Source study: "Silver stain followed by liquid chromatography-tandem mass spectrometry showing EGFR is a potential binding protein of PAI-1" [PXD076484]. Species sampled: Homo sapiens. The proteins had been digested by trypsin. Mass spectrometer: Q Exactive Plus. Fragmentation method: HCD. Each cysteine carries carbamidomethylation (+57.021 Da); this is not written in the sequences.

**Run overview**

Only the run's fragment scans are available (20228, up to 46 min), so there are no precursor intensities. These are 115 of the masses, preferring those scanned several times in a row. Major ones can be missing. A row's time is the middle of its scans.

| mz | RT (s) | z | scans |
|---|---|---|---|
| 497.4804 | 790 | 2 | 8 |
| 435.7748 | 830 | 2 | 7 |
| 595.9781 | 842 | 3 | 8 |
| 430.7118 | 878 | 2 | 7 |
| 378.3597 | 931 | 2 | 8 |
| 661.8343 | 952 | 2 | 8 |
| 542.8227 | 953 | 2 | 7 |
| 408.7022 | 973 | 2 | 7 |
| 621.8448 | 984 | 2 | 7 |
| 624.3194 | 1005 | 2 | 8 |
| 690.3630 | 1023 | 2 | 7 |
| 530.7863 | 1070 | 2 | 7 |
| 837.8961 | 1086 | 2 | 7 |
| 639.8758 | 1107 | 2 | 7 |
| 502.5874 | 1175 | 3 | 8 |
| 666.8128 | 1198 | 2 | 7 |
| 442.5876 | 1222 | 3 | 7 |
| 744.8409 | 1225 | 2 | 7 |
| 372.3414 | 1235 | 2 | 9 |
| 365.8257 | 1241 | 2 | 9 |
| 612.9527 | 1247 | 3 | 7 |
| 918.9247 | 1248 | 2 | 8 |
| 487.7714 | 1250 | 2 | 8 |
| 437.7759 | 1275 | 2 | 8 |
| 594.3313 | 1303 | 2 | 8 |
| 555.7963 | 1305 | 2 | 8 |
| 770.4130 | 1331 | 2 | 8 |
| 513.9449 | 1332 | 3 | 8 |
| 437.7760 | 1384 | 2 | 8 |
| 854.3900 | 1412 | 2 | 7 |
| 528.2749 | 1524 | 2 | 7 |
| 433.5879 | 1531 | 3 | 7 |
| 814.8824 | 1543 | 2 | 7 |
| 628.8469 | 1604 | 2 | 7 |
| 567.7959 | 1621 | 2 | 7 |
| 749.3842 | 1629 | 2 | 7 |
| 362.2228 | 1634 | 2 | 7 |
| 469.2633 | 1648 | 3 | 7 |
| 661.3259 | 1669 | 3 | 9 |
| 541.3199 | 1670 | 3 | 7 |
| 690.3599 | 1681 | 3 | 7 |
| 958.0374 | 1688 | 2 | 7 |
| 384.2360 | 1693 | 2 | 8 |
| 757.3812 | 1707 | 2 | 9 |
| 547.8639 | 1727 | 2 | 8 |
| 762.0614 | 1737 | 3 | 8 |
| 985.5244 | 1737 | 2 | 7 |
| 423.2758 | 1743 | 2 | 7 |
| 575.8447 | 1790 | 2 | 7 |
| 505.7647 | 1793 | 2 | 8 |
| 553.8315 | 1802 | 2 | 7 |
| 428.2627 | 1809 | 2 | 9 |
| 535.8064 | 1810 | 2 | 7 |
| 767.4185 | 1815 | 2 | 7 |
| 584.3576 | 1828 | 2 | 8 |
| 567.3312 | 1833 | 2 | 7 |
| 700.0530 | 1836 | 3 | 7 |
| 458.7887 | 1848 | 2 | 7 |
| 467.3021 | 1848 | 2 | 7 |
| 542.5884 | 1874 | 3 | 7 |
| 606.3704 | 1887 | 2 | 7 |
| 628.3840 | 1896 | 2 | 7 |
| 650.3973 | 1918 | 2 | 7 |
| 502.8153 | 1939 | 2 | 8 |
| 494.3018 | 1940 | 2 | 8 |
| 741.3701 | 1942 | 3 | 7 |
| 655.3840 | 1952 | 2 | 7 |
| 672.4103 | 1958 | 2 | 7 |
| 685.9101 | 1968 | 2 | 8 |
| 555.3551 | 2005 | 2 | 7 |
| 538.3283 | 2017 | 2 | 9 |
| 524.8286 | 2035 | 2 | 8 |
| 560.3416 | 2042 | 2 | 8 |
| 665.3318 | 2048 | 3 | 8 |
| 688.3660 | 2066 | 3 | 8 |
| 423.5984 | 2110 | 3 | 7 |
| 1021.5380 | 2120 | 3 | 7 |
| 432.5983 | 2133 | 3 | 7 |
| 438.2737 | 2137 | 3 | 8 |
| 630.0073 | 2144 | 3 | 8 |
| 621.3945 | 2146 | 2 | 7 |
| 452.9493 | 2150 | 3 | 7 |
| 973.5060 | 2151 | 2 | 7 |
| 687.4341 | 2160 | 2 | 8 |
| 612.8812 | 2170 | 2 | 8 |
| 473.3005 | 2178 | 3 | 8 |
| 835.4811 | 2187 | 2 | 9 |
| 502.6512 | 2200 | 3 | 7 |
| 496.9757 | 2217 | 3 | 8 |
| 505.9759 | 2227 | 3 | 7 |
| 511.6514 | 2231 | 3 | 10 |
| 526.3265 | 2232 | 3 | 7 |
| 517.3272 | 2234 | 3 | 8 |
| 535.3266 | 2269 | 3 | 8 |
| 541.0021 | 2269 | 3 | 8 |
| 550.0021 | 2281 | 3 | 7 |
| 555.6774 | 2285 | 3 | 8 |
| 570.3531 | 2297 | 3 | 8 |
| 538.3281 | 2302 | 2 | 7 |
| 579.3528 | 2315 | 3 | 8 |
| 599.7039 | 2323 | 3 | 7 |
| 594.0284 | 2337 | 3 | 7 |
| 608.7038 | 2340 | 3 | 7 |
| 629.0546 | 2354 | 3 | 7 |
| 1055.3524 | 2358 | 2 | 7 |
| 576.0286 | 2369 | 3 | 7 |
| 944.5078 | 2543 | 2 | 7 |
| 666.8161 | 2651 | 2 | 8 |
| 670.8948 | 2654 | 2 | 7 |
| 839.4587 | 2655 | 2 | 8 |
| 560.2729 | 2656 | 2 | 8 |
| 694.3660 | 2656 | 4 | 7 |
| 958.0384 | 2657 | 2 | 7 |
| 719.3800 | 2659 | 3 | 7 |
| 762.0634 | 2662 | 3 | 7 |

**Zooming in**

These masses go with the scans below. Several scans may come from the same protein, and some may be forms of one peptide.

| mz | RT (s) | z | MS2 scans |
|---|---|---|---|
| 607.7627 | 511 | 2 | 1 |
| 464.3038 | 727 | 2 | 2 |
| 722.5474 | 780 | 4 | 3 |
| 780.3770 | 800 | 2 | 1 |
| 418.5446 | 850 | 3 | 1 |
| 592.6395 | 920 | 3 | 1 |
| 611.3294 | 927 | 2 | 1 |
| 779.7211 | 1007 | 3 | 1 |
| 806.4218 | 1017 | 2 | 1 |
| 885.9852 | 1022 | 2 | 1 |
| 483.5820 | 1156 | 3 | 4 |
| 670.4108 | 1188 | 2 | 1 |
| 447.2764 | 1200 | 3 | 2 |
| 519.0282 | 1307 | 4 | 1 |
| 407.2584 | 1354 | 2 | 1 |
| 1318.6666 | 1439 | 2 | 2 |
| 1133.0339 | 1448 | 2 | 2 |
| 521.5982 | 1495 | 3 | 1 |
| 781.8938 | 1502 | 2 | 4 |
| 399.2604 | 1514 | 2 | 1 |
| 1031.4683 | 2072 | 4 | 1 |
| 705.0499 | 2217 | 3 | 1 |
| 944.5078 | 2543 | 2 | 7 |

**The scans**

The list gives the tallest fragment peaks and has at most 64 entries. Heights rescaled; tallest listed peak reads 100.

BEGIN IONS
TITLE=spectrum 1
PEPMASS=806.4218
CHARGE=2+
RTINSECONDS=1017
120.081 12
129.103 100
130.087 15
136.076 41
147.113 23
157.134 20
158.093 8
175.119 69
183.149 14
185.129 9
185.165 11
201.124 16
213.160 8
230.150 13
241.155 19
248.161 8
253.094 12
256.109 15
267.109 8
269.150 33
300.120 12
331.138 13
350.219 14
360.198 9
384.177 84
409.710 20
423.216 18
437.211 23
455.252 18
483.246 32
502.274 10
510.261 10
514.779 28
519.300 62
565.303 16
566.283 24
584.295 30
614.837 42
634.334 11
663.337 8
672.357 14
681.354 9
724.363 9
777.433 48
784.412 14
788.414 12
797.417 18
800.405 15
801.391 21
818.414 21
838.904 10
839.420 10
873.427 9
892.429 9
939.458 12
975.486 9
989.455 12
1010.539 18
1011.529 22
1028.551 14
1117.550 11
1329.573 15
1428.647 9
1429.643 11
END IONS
Sequence: [Delta:H(2)C(2)]-IEDVTPIPSDSTRR
Reliability: 0.90
Fragment assignments:
158.09,y1-NH3
175.12,y1
201.12,internal VT
241.16,a2
269.15,b2
300.12,internal PSD
384.18,b3
409.71,y7++
455.25,a4
483.25,b4
502.27,y4-NH3
510.26,internal PIPSD
514.78,y9++
519.30,y4
565.30,y10++
566.28,b5-H2O
584.30,b5
614.84,y11++
634.33,y5
663.34,b6-H2O
672.36,y12++
681.35,b6
797.42,p-H2O++
800.41,y7-H2O
801.39,y7-NH3
818.41,y7
1010.54,y9-H2O
1011.53,y9-NH3
1028.55,y9

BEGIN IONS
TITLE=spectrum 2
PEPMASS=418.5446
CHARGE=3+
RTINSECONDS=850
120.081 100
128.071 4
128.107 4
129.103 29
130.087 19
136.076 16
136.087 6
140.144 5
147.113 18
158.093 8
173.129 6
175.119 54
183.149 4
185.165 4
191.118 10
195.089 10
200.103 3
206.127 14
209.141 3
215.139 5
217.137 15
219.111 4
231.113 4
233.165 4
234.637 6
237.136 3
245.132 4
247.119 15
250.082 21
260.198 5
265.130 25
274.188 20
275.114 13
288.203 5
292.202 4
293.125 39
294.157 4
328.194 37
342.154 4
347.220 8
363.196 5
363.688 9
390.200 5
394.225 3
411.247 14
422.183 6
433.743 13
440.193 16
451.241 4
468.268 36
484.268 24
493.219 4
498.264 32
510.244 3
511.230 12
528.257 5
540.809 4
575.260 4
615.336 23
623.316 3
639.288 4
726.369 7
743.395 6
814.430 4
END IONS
Sequence: [Delta:H(2)C(2)]-EHFAQFGHVR
Reliability: 0.70
Also possible: anything else (0.30)
Fragment assignments:
120.08,imm(F)
128.07,a1
158.09,y1-NH3
175.12,y1
195.09,internal GH
200.10,internal AQ
206.13,y3++
209.14,internal HV-CO
234.64,y4++
237.14,internal HV
265.13,a2
274.19,y2
275.11,b2-H2O
293.13,b2
294.16,internal GHV
342.15,internal FGH
363.69,y6-NH3++
411.25,y3
422.18,b3-H2O
440.19,b3
451.24,y4-NH3
468.27,y4
493.22,b4-H2O
511.23,b4
615.34,y5
639.29,b5
726.37,y6-NH3
743.40,y6
814.43,y7

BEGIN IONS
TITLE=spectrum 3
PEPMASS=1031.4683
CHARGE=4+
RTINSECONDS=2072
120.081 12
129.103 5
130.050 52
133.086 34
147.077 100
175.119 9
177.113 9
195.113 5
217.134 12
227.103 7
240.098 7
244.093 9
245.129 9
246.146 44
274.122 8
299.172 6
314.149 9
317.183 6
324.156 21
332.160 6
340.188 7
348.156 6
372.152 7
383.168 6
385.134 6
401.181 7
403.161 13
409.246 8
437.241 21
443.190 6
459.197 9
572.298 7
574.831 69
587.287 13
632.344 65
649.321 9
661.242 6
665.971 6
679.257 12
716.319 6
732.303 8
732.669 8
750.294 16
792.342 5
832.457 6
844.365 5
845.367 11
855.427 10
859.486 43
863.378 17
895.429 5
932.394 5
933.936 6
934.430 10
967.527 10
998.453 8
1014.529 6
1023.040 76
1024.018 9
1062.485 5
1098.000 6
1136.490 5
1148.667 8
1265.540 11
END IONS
Sequence: ADDTFEALCIEPFSSPPELPDVM[Oxidation]KPQDSGSSANEQAVQ
Reliability: 0.60
Also possible: anything else (0.40)
Fragment assignments:
120.08,imm(F)
130.05,y1-NH3
147.08,y1
246.15,y2
299.17,y3-H2O
314.15,internal PFS-H2O
317.18,y3
324.16,internal PPE
332.16,internal PFS
340.19,internal IEP
348.16,internal FEA
372.15,internal NEQ
385.13,b4-H2O
437.24,internal PPEL
443.19,internal ANEQ
587.29,internal PDVM[Oxidation]K
649.32,internal PPELPD
661.24,b6-H2O
679.26,b6
750.29,b7
845.37,b8-H2O
863.38,b8
1136.49,b10
1265.54,b11

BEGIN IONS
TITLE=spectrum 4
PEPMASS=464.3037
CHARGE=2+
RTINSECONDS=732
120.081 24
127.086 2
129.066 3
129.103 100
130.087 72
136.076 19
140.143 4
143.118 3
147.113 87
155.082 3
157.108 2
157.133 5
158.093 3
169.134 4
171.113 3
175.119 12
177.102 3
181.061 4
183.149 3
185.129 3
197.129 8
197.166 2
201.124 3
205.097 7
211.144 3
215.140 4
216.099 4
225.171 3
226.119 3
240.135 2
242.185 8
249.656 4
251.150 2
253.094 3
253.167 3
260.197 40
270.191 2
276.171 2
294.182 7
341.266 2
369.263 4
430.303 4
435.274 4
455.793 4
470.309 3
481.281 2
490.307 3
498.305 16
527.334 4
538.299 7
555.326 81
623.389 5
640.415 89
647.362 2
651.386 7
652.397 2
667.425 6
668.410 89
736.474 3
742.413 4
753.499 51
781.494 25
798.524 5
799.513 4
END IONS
Sequence: RIVEGILK
Reliability: 0.99
Fragment assignments:
129.10,y1-H2O
130.09,y1-NH3
143.12,internal GI-CO
147.11,y1
171.11,internal GI
242.19,y2-H2O
249.66,b4++
253.17,b2-NH3
260.20,y2
270.19,b2
341.27,a3
369.26,b3
430.30,y4
455.79,p-NH3++
470.31,a4
481.28,b4-NH3
498.31,b4
527.33,a5
538.30,b5-NH3
555.33,b5
640.42,a6
651.39,b6-NH3
668.41,b6
753.50,a7
781.49,b7

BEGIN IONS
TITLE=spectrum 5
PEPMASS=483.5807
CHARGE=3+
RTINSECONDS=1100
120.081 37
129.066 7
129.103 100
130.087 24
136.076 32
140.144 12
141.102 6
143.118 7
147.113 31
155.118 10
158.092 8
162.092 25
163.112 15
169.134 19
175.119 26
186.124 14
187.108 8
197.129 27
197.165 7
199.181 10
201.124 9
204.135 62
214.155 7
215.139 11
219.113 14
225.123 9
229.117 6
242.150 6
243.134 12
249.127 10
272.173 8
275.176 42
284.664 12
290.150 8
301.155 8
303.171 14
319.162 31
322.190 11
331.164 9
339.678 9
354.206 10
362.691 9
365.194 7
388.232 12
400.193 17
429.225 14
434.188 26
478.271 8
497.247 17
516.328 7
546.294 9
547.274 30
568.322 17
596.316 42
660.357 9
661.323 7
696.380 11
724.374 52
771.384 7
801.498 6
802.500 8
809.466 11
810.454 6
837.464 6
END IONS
Sequence: [Delta:H(2)C(2)]-LYKDDQLLDDGK
Reliability: 0.85
Also possible: anything else (0.15)
Fragment assignments:
129.10,y1-H2O
130.09,y1-NH3
136.08,imm(Y)
147.11,y1
186.12,y2-H2O
187.11,y2-NH3
204.14,y2
275.18,a2
301.16,y3-H2O
303.17,b2
319.16,y3
331.16,b5++
434.19,y4
546.29,b4
547.27,y5
660.36,y6
661.32,b5
771.38,y7-NH3

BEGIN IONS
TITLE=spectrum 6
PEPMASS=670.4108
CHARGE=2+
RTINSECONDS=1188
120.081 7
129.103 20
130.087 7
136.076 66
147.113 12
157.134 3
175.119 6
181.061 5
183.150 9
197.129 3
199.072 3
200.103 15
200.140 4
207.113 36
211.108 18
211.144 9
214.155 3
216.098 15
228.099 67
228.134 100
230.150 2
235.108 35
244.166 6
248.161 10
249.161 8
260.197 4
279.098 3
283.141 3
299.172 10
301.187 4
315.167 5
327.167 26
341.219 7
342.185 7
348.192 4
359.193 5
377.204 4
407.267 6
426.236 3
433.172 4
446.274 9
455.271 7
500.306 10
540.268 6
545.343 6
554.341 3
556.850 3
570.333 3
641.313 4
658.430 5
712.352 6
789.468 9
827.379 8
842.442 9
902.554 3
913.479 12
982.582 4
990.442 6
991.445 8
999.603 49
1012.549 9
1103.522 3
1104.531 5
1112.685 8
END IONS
Sequence: VQIPIMLVGNKK
Reliability: 0.99
Fragment assignments:
129.10,y1-H2O
130.09,y1-NH3
147.11,y1
200.14,a2
211.11,b2-NH3
228.13,b2
341.22,b3
342.19,internal PIM
446.27,y4
455.27,internal IPIM
500.31,y9++
545.34,y5
554.34,internal PIMLV
556.85,y10++
658.43,y6
789.47,y7
902.55,y8
982.58,y9-NH3
999.60,y9
1112.69,y10
Likely co-fragmented peptide: YALYDATYETK (2+, m/z 669.32): b2 235.11, y2 248.16, b3 348.19, y3 377.20, y4 540.27, y5 641.31, y6 712.35, y7 827.38, y8 990.44, y9 1103.52

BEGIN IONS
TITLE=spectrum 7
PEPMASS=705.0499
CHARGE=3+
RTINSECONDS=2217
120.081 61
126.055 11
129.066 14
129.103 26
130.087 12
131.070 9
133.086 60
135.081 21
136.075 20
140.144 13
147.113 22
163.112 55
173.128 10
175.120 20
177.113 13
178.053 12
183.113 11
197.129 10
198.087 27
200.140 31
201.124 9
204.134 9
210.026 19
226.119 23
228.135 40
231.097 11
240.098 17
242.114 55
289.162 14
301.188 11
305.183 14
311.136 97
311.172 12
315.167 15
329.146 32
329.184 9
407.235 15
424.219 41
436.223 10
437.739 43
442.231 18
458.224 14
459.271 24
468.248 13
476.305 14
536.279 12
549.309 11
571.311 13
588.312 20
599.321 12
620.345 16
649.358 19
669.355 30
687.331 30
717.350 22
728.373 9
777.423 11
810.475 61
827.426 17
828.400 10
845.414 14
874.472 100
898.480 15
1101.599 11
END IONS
Sequence: [Acetyl]-AQSINITELNLPQLEM[Oxidation]LK
Reliability: 0.99
Fragment assignments:
129.10,y1-H2O
130.09,y1-NH3
147.11,y1
242.11,b2
311.14,b3-H2O
311.17,internal QSI-H2O
315.17,internal SIN
329.15,b3
329.18,internal QSI
407.24,y3
424.22,b4-H2O
437.74,y7++
442.23,b4
458.22,internal NITE
468.25,internal PQLE
536.28,y4
649.36,y5
669.36,b6
777.42,y6
810.48,y7-CH4SO
874.47,y7
1101.60,y9
Likely co-fragmented peptide: TPMGIVLDALEQQEEGINR (3+, m/z 705.03): y1 175.12, y2 289.16, y4 459.27, y5 588.31, b6 599.32, y6 717.35, y7 845.41

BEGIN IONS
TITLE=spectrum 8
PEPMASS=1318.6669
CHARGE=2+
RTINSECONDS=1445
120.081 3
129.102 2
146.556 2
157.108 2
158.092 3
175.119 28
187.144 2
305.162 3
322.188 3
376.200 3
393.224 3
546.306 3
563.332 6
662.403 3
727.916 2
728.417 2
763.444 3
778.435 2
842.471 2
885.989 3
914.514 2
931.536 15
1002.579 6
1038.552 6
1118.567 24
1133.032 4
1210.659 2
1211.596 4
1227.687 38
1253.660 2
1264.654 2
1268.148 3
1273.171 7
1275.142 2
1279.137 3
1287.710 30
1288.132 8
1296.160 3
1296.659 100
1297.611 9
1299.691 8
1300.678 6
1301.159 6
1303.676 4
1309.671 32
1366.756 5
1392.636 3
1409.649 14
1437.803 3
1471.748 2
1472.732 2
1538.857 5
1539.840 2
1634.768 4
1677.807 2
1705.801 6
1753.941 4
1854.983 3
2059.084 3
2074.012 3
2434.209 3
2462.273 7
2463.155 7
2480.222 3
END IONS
Sequence: TLGECGFTSQTARPQAPATVGLAFR
Reliability: 0.99
Fragment assignments:
120.08,imm(F)
157.11,y1-H2O
158.09,y1-NH3
175.12,y1
187.14,a2
305.16,y2-NH3
322.19,y2
376.20,y3-NH3
393.22,y3
546.31,y5-NH3
563.33,y5
662.40,y6
727.92,y14++
728.42,y14++ isotope
763.44,y7
778.44,y15++
842.47,y16++
885.99,y17++
914.51,y9-NH3
931.54,y9
1002.58,y10
1038.55,y20++
1118.57,y21++
1210.66,y12-NH3
1211.60,y23++
1227.69,y12
1268.15,y24++
1309.67,p-H2O++
1366.76,y13-NH3
1392.64,b13-NH3
1409.65,b13
1437.80,y14-NH3
1538.86,y15-NH3
1634.77,b15
1677.81,a16
1705.80,b16
1753.94,y17-NH3
1854.98,y18-NH3
2059.08,y20-NH3
2074.01,b20

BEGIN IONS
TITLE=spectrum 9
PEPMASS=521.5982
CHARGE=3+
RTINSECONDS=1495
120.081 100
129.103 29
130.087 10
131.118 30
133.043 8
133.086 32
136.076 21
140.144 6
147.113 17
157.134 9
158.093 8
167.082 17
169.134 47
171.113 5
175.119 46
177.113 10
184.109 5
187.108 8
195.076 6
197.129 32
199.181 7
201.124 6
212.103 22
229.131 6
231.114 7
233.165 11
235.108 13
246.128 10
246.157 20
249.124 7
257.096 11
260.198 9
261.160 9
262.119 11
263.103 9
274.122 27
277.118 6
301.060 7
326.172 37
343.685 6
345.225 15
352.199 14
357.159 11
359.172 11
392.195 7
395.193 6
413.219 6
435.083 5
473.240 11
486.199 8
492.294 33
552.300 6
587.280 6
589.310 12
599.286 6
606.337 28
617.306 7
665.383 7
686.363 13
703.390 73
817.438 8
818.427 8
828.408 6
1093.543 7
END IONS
Sequence: ICPVEFNPNFVAR
Reliability: 0.99
Fragment assignments:
120.08,imm(F)
133.04,imm(C(cam))
158.09,y1-NH3
169.13,internal PV-CO
171.11,internal VA
175.12,y1
184.11,internal NP-CO
197.13,internal PV
212.10,internal NP
229.13,y2-NH3
246.13,a2
246.16,y2
249.12,internal EF-CO
262.12,internal FN
274.12,b2
277.12,internal EF
326.17,internal PVE
343.69,y6-NH3++
345.23,y3
352.20,y6++
357.16,internal CPV
359.17,internal FNP
473.24,internal PVEF
486.20,internal CPVE
492.29,y4
587.28,internal PVEFN
589.31,y5-NH3
599.29,b5
606.34,y5
686.36,y6-NH3
703.39,y6
817.44,y7
1093.54,y9

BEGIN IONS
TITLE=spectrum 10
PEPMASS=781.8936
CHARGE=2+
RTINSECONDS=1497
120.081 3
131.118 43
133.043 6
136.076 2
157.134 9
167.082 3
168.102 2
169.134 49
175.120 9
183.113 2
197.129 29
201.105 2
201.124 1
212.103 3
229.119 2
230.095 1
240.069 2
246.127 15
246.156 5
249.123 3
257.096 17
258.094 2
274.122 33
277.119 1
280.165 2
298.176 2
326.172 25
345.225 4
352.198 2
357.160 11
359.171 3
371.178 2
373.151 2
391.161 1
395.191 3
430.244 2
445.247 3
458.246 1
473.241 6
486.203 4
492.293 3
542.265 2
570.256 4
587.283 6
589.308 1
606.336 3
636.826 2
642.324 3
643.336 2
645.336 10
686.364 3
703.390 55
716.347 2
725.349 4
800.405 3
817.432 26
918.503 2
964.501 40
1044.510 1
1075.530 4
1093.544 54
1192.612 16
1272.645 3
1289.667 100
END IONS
Same neutral mass as scan 9, at another charge and at about the same time. The peaks in common include that scan's y2, y3, y4, y5, y6, y6++, y7 and y9.
Sequence: ICPVEFNPNFVAR
Reliability: 0.99
Fragment assignments:
120.08,imm(F)
133.04,imm(C(cam))
169.13,internal PV-CO
175.12,y1
197.13,internal PV
201.12,internal VE-CO
212.10,internal NP
229.12,internal VE
246.13,a2
246.16,y2
249.12,internal EF-CO
274.12,b2
277.12,internal EF
326.17,internal PVE
345.23,y3
352.20,y6++
357.16,internal CPV
359.17,internal FNP
371.18,b3
373.15,internal EFN-H2O
391.16,internal EFN
473.24,internal PVEF
486.20,internal CPVE
492.29,y4
587.28,internal PVEFN
589.31,y5-NH3
606.34,y5
636.83,y11-NH3++
645.34,y11++
686.36,y6-NH3
703.39,y6
716.35,y12-H2O++
725.35,y12++
800.41,y7-NH3
817.43,y7
964.50,y8
1075.53,y9-H2O
1093.54,y9
1192.61,y10
1272.65,y11-NH3
1289.67,y11

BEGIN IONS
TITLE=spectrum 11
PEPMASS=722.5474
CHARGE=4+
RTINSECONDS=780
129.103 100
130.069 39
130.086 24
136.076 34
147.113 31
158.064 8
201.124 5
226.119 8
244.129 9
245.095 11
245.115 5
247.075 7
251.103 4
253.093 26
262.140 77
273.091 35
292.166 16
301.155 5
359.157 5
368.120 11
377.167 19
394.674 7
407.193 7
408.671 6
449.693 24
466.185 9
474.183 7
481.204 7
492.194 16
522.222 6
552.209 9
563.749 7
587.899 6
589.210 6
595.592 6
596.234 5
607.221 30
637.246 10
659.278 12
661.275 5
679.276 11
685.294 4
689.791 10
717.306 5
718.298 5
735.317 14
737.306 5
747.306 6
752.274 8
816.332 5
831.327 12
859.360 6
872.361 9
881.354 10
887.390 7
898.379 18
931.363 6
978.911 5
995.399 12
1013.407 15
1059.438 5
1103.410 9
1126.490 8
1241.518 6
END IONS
Sequence: no reliable match

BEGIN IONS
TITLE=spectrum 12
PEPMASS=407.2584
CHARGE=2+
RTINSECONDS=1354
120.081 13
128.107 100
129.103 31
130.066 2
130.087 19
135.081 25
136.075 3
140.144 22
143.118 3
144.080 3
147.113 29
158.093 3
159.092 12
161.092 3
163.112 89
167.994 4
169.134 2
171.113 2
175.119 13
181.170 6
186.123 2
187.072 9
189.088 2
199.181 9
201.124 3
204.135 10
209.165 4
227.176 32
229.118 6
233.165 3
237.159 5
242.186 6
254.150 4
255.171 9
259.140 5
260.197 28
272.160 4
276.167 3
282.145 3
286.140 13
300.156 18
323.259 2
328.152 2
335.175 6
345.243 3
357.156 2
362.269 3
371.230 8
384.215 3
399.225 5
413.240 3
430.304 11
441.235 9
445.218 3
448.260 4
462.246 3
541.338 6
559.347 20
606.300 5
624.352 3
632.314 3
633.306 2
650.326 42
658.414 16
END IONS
Compared with scan 4, this peptide measures about 114.09 Da lighter. Recurring here: that scan's y1, y2 and y4. Shifted by that mass: that scan's b3 to 255.17 (b2 here), b4 to 384.22 (b3 here), b5 to 441.24 (b4 here).
Sequence: [Acetyl]-IVEGILK
Reliability: 0.90
Fragment assignments:
128.11,a1
129.10,y1-H2O
130.09,y1-NH3
147.11,y1
227.18,a2
237.16,b2-H2O
242.19,y2-H2O
255.17,b2
260.20,y2
282.15,internal EGI-H2O
286.14,internal VEG
300.16,internal EGI
384.22,b3
399.23,internal VEGI
413.24,a4
430.30,y4
441.24,b4
541.34,y5-H2O
559.35,y5
658.41,y6

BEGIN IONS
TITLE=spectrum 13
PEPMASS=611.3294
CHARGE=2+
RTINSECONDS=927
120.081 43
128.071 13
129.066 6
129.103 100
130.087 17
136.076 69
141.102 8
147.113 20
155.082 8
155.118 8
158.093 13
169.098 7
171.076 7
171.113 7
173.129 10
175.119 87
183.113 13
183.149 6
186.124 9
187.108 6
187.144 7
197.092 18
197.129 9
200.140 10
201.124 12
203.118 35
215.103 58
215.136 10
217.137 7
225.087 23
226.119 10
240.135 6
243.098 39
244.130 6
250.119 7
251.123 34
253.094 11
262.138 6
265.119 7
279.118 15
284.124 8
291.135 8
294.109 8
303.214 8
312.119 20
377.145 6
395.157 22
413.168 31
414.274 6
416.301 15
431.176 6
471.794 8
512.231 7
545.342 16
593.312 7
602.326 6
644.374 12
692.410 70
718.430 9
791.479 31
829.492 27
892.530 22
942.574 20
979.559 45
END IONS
Sequence: [Delta:H(2)C(2)]-ESSTVFELKR
Reliability: 0.80
Also possible: anything else (0.20)
Fragment assignments:
120.08,imm(F)
128.07,a1
158.09,y1-NH3
173.13,internal TV-CO
175.12,y1
183.11,internal TV-H2O
201.12,internal TV
215.10,a2
225.09,b2-H2O
243.10,b2
303.21,y2
312.12,b3-H2O
413.17,b4-H2O
416.30,y3
431.18,b4
512.23,b5-H2O
545.34,y4
602.33,p-H2O++
692.41,y5
791.48,y6
892.53,y7
979.56,y8

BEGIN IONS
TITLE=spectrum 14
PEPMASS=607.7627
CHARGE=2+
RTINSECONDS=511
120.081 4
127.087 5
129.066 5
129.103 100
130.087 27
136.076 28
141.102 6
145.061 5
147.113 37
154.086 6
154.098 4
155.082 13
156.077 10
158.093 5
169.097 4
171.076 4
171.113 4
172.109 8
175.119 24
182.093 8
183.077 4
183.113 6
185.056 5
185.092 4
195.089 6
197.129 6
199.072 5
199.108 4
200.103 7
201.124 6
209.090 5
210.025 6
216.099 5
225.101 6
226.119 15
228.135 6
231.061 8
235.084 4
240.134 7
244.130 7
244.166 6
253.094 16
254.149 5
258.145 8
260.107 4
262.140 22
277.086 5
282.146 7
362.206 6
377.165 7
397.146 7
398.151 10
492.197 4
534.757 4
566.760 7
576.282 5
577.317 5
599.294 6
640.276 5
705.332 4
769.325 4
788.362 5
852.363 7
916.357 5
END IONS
Sequence: QAVM[Oxidation]EMM[Oxidation]SQK
Reliability: 0.50
Also possible: QAVM[Oxidation]EM[Oxidation]MSQK (0.45)
The fragments leave the site open.
Fragment assignments under the best match:
129.10,y1-H2O
130.09,y1-NH3
147.11,y1
172.11,a2
182.09,b2-H2O
183.08,b2-NH3
200.10,b2
258.15,y2-NH3
282.15,b3-NH3
362.21,y3
576.28,y5-CH4SO
640.28,y5
769.33,y6
852.36,y7-CH4SO
916.36,y7

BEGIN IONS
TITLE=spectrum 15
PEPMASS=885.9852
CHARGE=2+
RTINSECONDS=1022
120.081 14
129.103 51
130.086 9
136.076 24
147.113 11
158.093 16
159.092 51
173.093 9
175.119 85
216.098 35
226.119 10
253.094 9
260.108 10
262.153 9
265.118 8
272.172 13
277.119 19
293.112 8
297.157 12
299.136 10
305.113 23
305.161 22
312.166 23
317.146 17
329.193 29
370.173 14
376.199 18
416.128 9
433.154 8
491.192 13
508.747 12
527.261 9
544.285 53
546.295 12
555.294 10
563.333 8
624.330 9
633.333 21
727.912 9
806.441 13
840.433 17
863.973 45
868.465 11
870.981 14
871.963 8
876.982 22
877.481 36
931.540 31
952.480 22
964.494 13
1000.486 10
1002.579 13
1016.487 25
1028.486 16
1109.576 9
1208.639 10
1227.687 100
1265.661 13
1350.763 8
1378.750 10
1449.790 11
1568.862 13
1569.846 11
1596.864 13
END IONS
Relative to scan 8, the neutral mass is about 865.36 Da lighter. The peaks in common include that scan's y1, y5, y9, y10, y12 and y14++. Moved by the same mass: that scan's b13 to 544.29 (b5 here), b16 to 840.43 (b8 here), b20 to 1208.64 (b12 here).
Sequence: SQTARPQAPATVGLAFR
Reliability: 0.99
Fragment assignments:
120.08,imm(F)
158.09,y1-NH3
173.09,internal TA
175.12,y1
216.10,b2
226.12,internal PQ
297.16,internal PQA
299.14,b3-H2O
305.16,y2-NH3
317.15,b3
329.19,internal TAR
370.17,b4-H2O
376.20,y3-NH3
527.26,b5-NH3
544.29,b5
555.29,b11++
563.33,y5
624.33,b13-H2O++
633.33,b13++
727.91,y14++
840.43,b8
876.98,p-H2O++
877.48,p-NH3++
931.54,y9
1002.58,y10
1109.58,b11
1208.64,b12
1227.69,y12
1265.66,b13
1378.75,b14
1449.79,b15
1568.86,a16
1596.86,b16

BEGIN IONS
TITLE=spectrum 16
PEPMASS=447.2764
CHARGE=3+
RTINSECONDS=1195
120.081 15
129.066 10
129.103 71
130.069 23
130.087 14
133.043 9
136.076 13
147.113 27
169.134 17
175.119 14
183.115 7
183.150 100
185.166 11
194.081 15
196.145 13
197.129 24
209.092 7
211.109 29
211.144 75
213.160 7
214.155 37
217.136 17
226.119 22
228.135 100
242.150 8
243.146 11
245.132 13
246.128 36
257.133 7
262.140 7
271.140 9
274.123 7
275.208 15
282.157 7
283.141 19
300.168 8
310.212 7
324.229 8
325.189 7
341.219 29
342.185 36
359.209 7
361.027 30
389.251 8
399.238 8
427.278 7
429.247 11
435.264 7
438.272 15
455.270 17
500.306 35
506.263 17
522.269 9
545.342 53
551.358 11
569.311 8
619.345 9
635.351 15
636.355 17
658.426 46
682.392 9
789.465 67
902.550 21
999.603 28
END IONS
The same neutral mass as scan 6, in a different charge state and at about the same time. Recurring here: that scan's b3, y1, y5, y6, y7, y8, y9 and y9++.
Sequence: VQIPIMLVGNKK
Reliability: 0.99
Fragment assignments:
129.10,y1-H2O
130.09,y1-NH3
147.11,y1
211.11,b2-NH3
228.14,b2
271.14,internal VGN
275.21,y2
300.17,internal GNK
324.23,internal IPI
341.22,b3
342.19,internal PIM
389.25,y3
399.24,internal VGNK
429.25,y4-NH3
438.27,b4
455.27,internal IPIM
500.31,y9++
545.34,y5
551.36,b5
658.43,y6
682.39,b6
789.47,y7
902.55,y8
999.60,y9

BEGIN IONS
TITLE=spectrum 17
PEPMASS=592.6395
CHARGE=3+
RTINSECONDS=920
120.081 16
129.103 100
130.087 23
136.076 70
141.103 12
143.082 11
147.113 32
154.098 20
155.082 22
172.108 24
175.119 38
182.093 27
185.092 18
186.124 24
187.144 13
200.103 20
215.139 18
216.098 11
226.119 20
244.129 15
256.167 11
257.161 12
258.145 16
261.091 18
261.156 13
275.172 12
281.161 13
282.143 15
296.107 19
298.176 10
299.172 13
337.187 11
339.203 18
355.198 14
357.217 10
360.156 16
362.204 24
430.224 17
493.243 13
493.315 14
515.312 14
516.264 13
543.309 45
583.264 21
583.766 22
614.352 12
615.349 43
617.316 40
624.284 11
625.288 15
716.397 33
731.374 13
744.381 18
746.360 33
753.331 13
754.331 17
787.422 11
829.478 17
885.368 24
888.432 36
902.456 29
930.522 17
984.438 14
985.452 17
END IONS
Sequence: RCILPFDKETGFHR
Reliability: 0.99
Fragment assignments:
120.08,imm(F)
175.12,y1
430.22,b3
515.31,a4
516.26,y4
543.31,b4
617.32,y5
746.36,y6
902.46,b7
Likely co-fragmented peptide: QAVMEMMSQK (2+, m/z 591.77): y1 147.11, b2 200.10, y2 275.17, b3 299.17, y3 362.20, y4 493.24, y5 624.28, y6 753.33

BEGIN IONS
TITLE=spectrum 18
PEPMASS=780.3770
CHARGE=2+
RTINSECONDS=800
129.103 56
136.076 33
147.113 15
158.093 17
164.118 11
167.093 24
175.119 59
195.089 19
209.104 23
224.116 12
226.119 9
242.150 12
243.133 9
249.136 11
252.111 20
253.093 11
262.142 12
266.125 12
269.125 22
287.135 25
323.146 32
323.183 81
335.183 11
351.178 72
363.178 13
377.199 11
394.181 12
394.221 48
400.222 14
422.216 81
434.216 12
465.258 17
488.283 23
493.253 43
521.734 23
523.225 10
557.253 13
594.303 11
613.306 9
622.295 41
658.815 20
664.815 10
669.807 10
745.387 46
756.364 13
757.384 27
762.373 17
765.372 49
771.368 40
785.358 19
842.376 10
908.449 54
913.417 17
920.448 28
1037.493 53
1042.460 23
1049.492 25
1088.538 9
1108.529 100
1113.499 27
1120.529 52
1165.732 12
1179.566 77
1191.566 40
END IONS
Sequence: KDTQWPENNLADK selected as M+1
Reliability: 0.35
Also possible: anything else (0.65)
Fragment assignments:
129.10,y1-H2O
147.11,y1
226.12,b2-H2O
262.14,y2
557.25,b9++
756.36,b6
771.37,p-NH3++
1113.50,b9

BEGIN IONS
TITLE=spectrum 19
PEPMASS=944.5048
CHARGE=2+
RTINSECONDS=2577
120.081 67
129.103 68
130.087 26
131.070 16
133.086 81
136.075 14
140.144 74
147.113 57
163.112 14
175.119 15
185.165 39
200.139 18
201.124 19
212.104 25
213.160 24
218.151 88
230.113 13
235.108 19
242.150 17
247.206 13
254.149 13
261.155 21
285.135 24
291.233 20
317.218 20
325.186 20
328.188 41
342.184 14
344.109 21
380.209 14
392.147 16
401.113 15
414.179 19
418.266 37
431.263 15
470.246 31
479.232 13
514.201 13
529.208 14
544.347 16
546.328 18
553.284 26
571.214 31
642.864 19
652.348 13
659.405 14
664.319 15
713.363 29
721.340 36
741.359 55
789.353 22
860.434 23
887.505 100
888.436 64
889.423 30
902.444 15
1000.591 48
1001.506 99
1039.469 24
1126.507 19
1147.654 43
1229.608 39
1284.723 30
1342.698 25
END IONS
Sequence: VLDFEHFLPMLQTVAK
Reliability: 0.99
Fragment assignments:
120.08,imm(F)
129.10,y1-H2O
130.09,y1-NH3
147.11,y1
185.17,a2
200.14,y2-H2O
201.12,y2-NH3
212.10,internal QT-H2O
213.16,b2
218.15,y2
230.11,internal QT
242.15,internal LQ
285.14,internal HF
317.22,y3
328.19,b3
342.18,internal LPM
392.15,internal DFE
414.18,internal FEH
418.27,y4
470.25,internal PMLQ
529.21,internal DFEH
546.33,y5
642.86,y11++
659.41,y6
713.36,a6
741.36,b6
860.43,a7
887.51,y8
888.44,b7
1000.59,y9
1001.51,b8
1147.65,y10
1229.61,b10
1284.72,y11
1342.70,b11

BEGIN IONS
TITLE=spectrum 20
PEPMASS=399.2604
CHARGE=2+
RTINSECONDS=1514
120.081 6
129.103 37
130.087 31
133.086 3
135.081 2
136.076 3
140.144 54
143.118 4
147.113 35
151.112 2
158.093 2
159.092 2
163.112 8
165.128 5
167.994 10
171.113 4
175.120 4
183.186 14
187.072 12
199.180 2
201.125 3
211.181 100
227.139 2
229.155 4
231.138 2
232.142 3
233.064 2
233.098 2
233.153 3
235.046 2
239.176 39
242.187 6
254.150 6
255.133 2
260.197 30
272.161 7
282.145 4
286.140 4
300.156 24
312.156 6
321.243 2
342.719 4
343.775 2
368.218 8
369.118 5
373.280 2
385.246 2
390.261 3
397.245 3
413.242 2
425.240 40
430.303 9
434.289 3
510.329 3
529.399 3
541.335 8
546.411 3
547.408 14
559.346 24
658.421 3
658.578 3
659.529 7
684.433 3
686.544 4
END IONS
Compared with scan 12, this peptide measures about 16.00 Da lighter. The peaks in common include that scan's y1, y2, y4, y5 and y6. Shifted by that mass: that scan's b2 to 239.18, b3 to 368.22, b4 to 425.24.
Sequence: [Delta:H(2)C(2)]-IVEGILK
Reliability: 0.85
Also possible: anything else (0.15)
Fragment assignments:
129.10,y1-H2O
130.09,y1-NH3
143.12,internal GI-CO
147.11,y1
171.11,internal GI
187.07,internal EG
211.18,a2
239.18,b2
242.19,y2-H2O
260.20,y2
282.15,internal EGI-H2O
286.14,internal VEG
300.16,internal EGI
368.22,b3
373.28,y3
397.25,a4
413.24,internal EGIL
425.24,b4
430.30,y4
541.34,y5-H2O
559.35,y5
658.42,y6

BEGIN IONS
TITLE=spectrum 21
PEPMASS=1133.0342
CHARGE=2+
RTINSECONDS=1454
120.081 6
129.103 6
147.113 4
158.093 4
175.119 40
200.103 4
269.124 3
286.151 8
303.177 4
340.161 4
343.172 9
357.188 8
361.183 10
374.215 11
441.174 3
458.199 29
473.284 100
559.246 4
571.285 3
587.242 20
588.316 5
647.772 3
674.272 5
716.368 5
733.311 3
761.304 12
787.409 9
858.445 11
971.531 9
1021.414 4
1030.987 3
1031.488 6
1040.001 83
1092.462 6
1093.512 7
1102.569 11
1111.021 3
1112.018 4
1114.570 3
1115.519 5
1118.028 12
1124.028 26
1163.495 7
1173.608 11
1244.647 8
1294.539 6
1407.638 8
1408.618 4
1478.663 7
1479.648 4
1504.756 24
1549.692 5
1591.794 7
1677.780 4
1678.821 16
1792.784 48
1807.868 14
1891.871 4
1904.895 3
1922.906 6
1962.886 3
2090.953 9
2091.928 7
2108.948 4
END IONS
Sequence: ADRDESSPYAAMLAAQDVAQR
Reliability: 0.99
Fragment assignments:
158.09,y1-NH3
175.12,y1
200.10,internal AQ
286.15,y2-NH3
303.18,y2
343.17,b3
357.19,y3-NH3
374.22,y3
441.17,b4-NH3
458.20,b4
473.28,y4
559.25,a5
571.29,y5-NH3
587.24,b5
588.32,y5
647.77,b12++
674.27,b6
716.37,y6
733.31,a7
761.30,b7
787.41,y7
858.45,y8
971.53,y9
1021.41,b9
1030.99,y19-H2O++
1031.49,y19-NH3++
1040.00,y19++
1092.46,b10
1102.57,y10
1124.03,p-H2O++
1163.50,b11
1173.61,y11
1244.65,y12
1294.54,b12
1407.64,b13
1478.66,b14
1504.76,y14
1549.69,b15
1591.79,y15
1678.82,y16
1792.78,b17
1807.87,y17
1891.87,b18
1904.90,y18-H2O
1922.91,y18
1962.89,b19
2090.95,b20

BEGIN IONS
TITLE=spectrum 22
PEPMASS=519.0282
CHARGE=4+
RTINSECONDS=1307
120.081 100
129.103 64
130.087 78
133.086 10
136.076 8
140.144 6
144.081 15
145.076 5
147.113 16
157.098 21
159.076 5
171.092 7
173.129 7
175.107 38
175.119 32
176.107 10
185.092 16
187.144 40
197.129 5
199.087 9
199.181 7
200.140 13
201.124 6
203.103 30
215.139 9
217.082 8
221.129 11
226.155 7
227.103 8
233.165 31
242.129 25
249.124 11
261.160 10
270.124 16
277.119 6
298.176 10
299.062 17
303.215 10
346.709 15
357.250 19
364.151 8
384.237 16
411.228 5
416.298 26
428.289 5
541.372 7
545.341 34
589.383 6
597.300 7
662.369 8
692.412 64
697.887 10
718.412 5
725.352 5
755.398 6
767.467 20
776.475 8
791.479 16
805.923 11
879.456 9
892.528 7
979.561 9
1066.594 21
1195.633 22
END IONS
Sequence: TTIFTDAKESSTVFELKR
Reliability: 0.99
Fragment assignments:
120.08,imm(F)
173.13,internal TV-CO
175.11,a2
175.12,y1
185.09,b2-H2O
187.14,internal TI-CO
197.13,internal TI-H2O
200.14,y3-NH3++
201.12,internal TV
203.10,b2
215.14,internal TI
217.08,internal TD
221.13,internal FT-CO
233.17,internal IF-CO
249.12,internal FT
261.16,internal IF
277.12,internal FE
303.22,y2
346.71,y5++
364.15,internal FTD
416.30,y3
545.34,y4
662.37,y11++
692.41,y5
697.89,y12++
755.40,y13++
791.48,y6
805.92,y14++
879.46,y15++
892.53,y7
979.56,y8
1066.59,y9
1195.63,y10

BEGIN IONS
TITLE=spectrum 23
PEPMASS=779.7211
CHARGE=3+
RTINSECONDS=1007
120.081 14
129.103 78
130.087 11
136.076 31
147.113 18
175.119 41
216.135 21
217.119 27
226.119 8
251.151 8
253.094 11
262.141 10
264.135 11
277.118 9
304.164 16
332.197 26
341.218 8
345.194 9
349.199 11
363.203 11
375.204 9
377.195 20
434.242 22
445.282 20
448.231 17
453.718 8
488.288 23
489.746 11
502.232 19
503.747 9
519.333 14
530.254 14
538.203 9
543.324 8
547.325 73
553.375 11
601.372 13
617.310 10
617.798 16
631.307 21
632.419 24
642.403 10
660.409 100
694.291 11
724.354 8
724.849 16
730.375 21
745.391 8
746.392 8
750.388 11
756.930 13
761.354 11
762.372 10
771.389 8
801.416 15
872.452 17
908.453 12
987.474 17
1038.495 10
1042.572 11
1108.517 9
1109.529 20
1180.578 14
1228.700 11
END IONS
Sequence: QYTSIHHGVVEVDAAVTPEER
Reliability: 0.90
Fragment assignments:
136.08,imm(Y)
175.12,y1
264.14,a2
304.16,y2
453.72,b8-H2O++
503.75,b9-NH3++
530.25,y4
617.31,b11-H2O++
617.80,b11-NH3++
631.31,y5
724.35,b13-H2O++
724.85,b13-NH3++
730.38,y6
801.42,y7
872.45,y8
987.47,y9

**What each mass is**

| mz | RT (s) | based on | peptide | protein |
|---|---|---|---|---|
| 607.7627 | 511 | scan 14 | QAVM[Oxidation]EMM[Oxidation]SQK (site uncertain) | PFDN5 |
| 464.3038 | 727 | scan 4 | RIVEGILK | ELOB |
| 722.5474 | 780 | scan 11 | unknown | - |
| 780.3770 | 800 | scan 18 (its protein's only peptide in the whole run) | KDTQWPENNLADK selected as M+1 (only a guess) | ALMS1, if the peptide is right (rests on one peptide) |
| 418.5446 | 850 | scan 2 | [Delta:H(2)C(2)]-EHFAQFGHVR (uncertain) | SLIRP, if the peptide is right |
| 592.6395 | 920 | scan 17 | RCILPFDKETGFHR | SLIRP |
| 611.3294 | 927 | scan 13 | [Delta:H(2)C(2)]-ESSTVFELKR (uncertain) | ELOB, if the peptide is right |
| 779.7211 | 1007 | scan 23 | QYTSIHHGVVEVDAAVTPEER | APP |
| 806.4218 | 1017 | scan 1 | [Delta:H(2)C(2)]-IEDVTPIPSDSTRR | RPS14 |
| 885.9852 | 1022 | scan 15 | SQTARPQAPATVGLAFR | ELOB |
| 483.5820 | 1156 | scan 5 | [Delta:H(2)C(2)]-LYKDDQLLDDGK | ELOB |
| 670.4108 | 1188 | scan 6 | VQIPIMLVGNKK | RHEB |
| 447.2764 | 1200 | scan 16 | VQIPIMLVGNKK | RHEB |
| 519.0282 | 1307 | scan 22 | TTIFTDAKESSTVFELKR | ELOB |
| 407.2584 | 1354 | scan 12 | [Acetyl]-IVEGILK | ELOB |
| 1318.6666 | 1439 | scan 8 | TLGECGFTSQTARPQAPATVGLAFR | ELOB |
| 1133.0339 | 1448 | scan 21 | ADRDESSPYAAMLAAQDVAQR | RPS14 |
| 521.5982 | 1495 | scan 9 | ICPVEFNPNFVAR | TRMT112 |
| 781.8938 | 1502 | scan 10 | ICPVEFNPNFVAR | TRMT112 |
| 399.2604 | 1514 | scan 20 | [Delta:H(2)C(2)]-IVEGILK | ELOB |
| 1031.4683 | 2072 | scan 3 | ADDTFEALCIEPFSSPPELPDVM[Oxidation]KPQDSGSSANEQAVQ (uncertain) | ELOB, if the peptide is right |
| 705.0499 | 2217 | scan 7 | [Acetyl]-AQSINITELNLPQLEM[Oxidation]LK | PFDN5 |
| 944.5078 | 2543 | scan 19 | VLDFEHFLPMLQTVAK | MYL6 |

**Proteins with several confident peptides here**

- Scans 1 and 21: 2 peptides of Small ribosomal subunit protein uS11 (RPS14, P62263). These scans cover residues 64-84 and 129-142 of its 151 residues.
- Scans 4, 5, 8, 12, 15, 20 and 22: 6 peptides of Elongin-B (ELOB, Q15370). These scans cover residues 12-36 and 44-80 of its 118 residues. Scans 3 and 13 may belong here too.
- Scans 7 and 14: 2 peptides of Prefoldin subunit 5 (PFDN5, Q99471). These scans cover residues 2-19 and 129-138 of its 154 residues.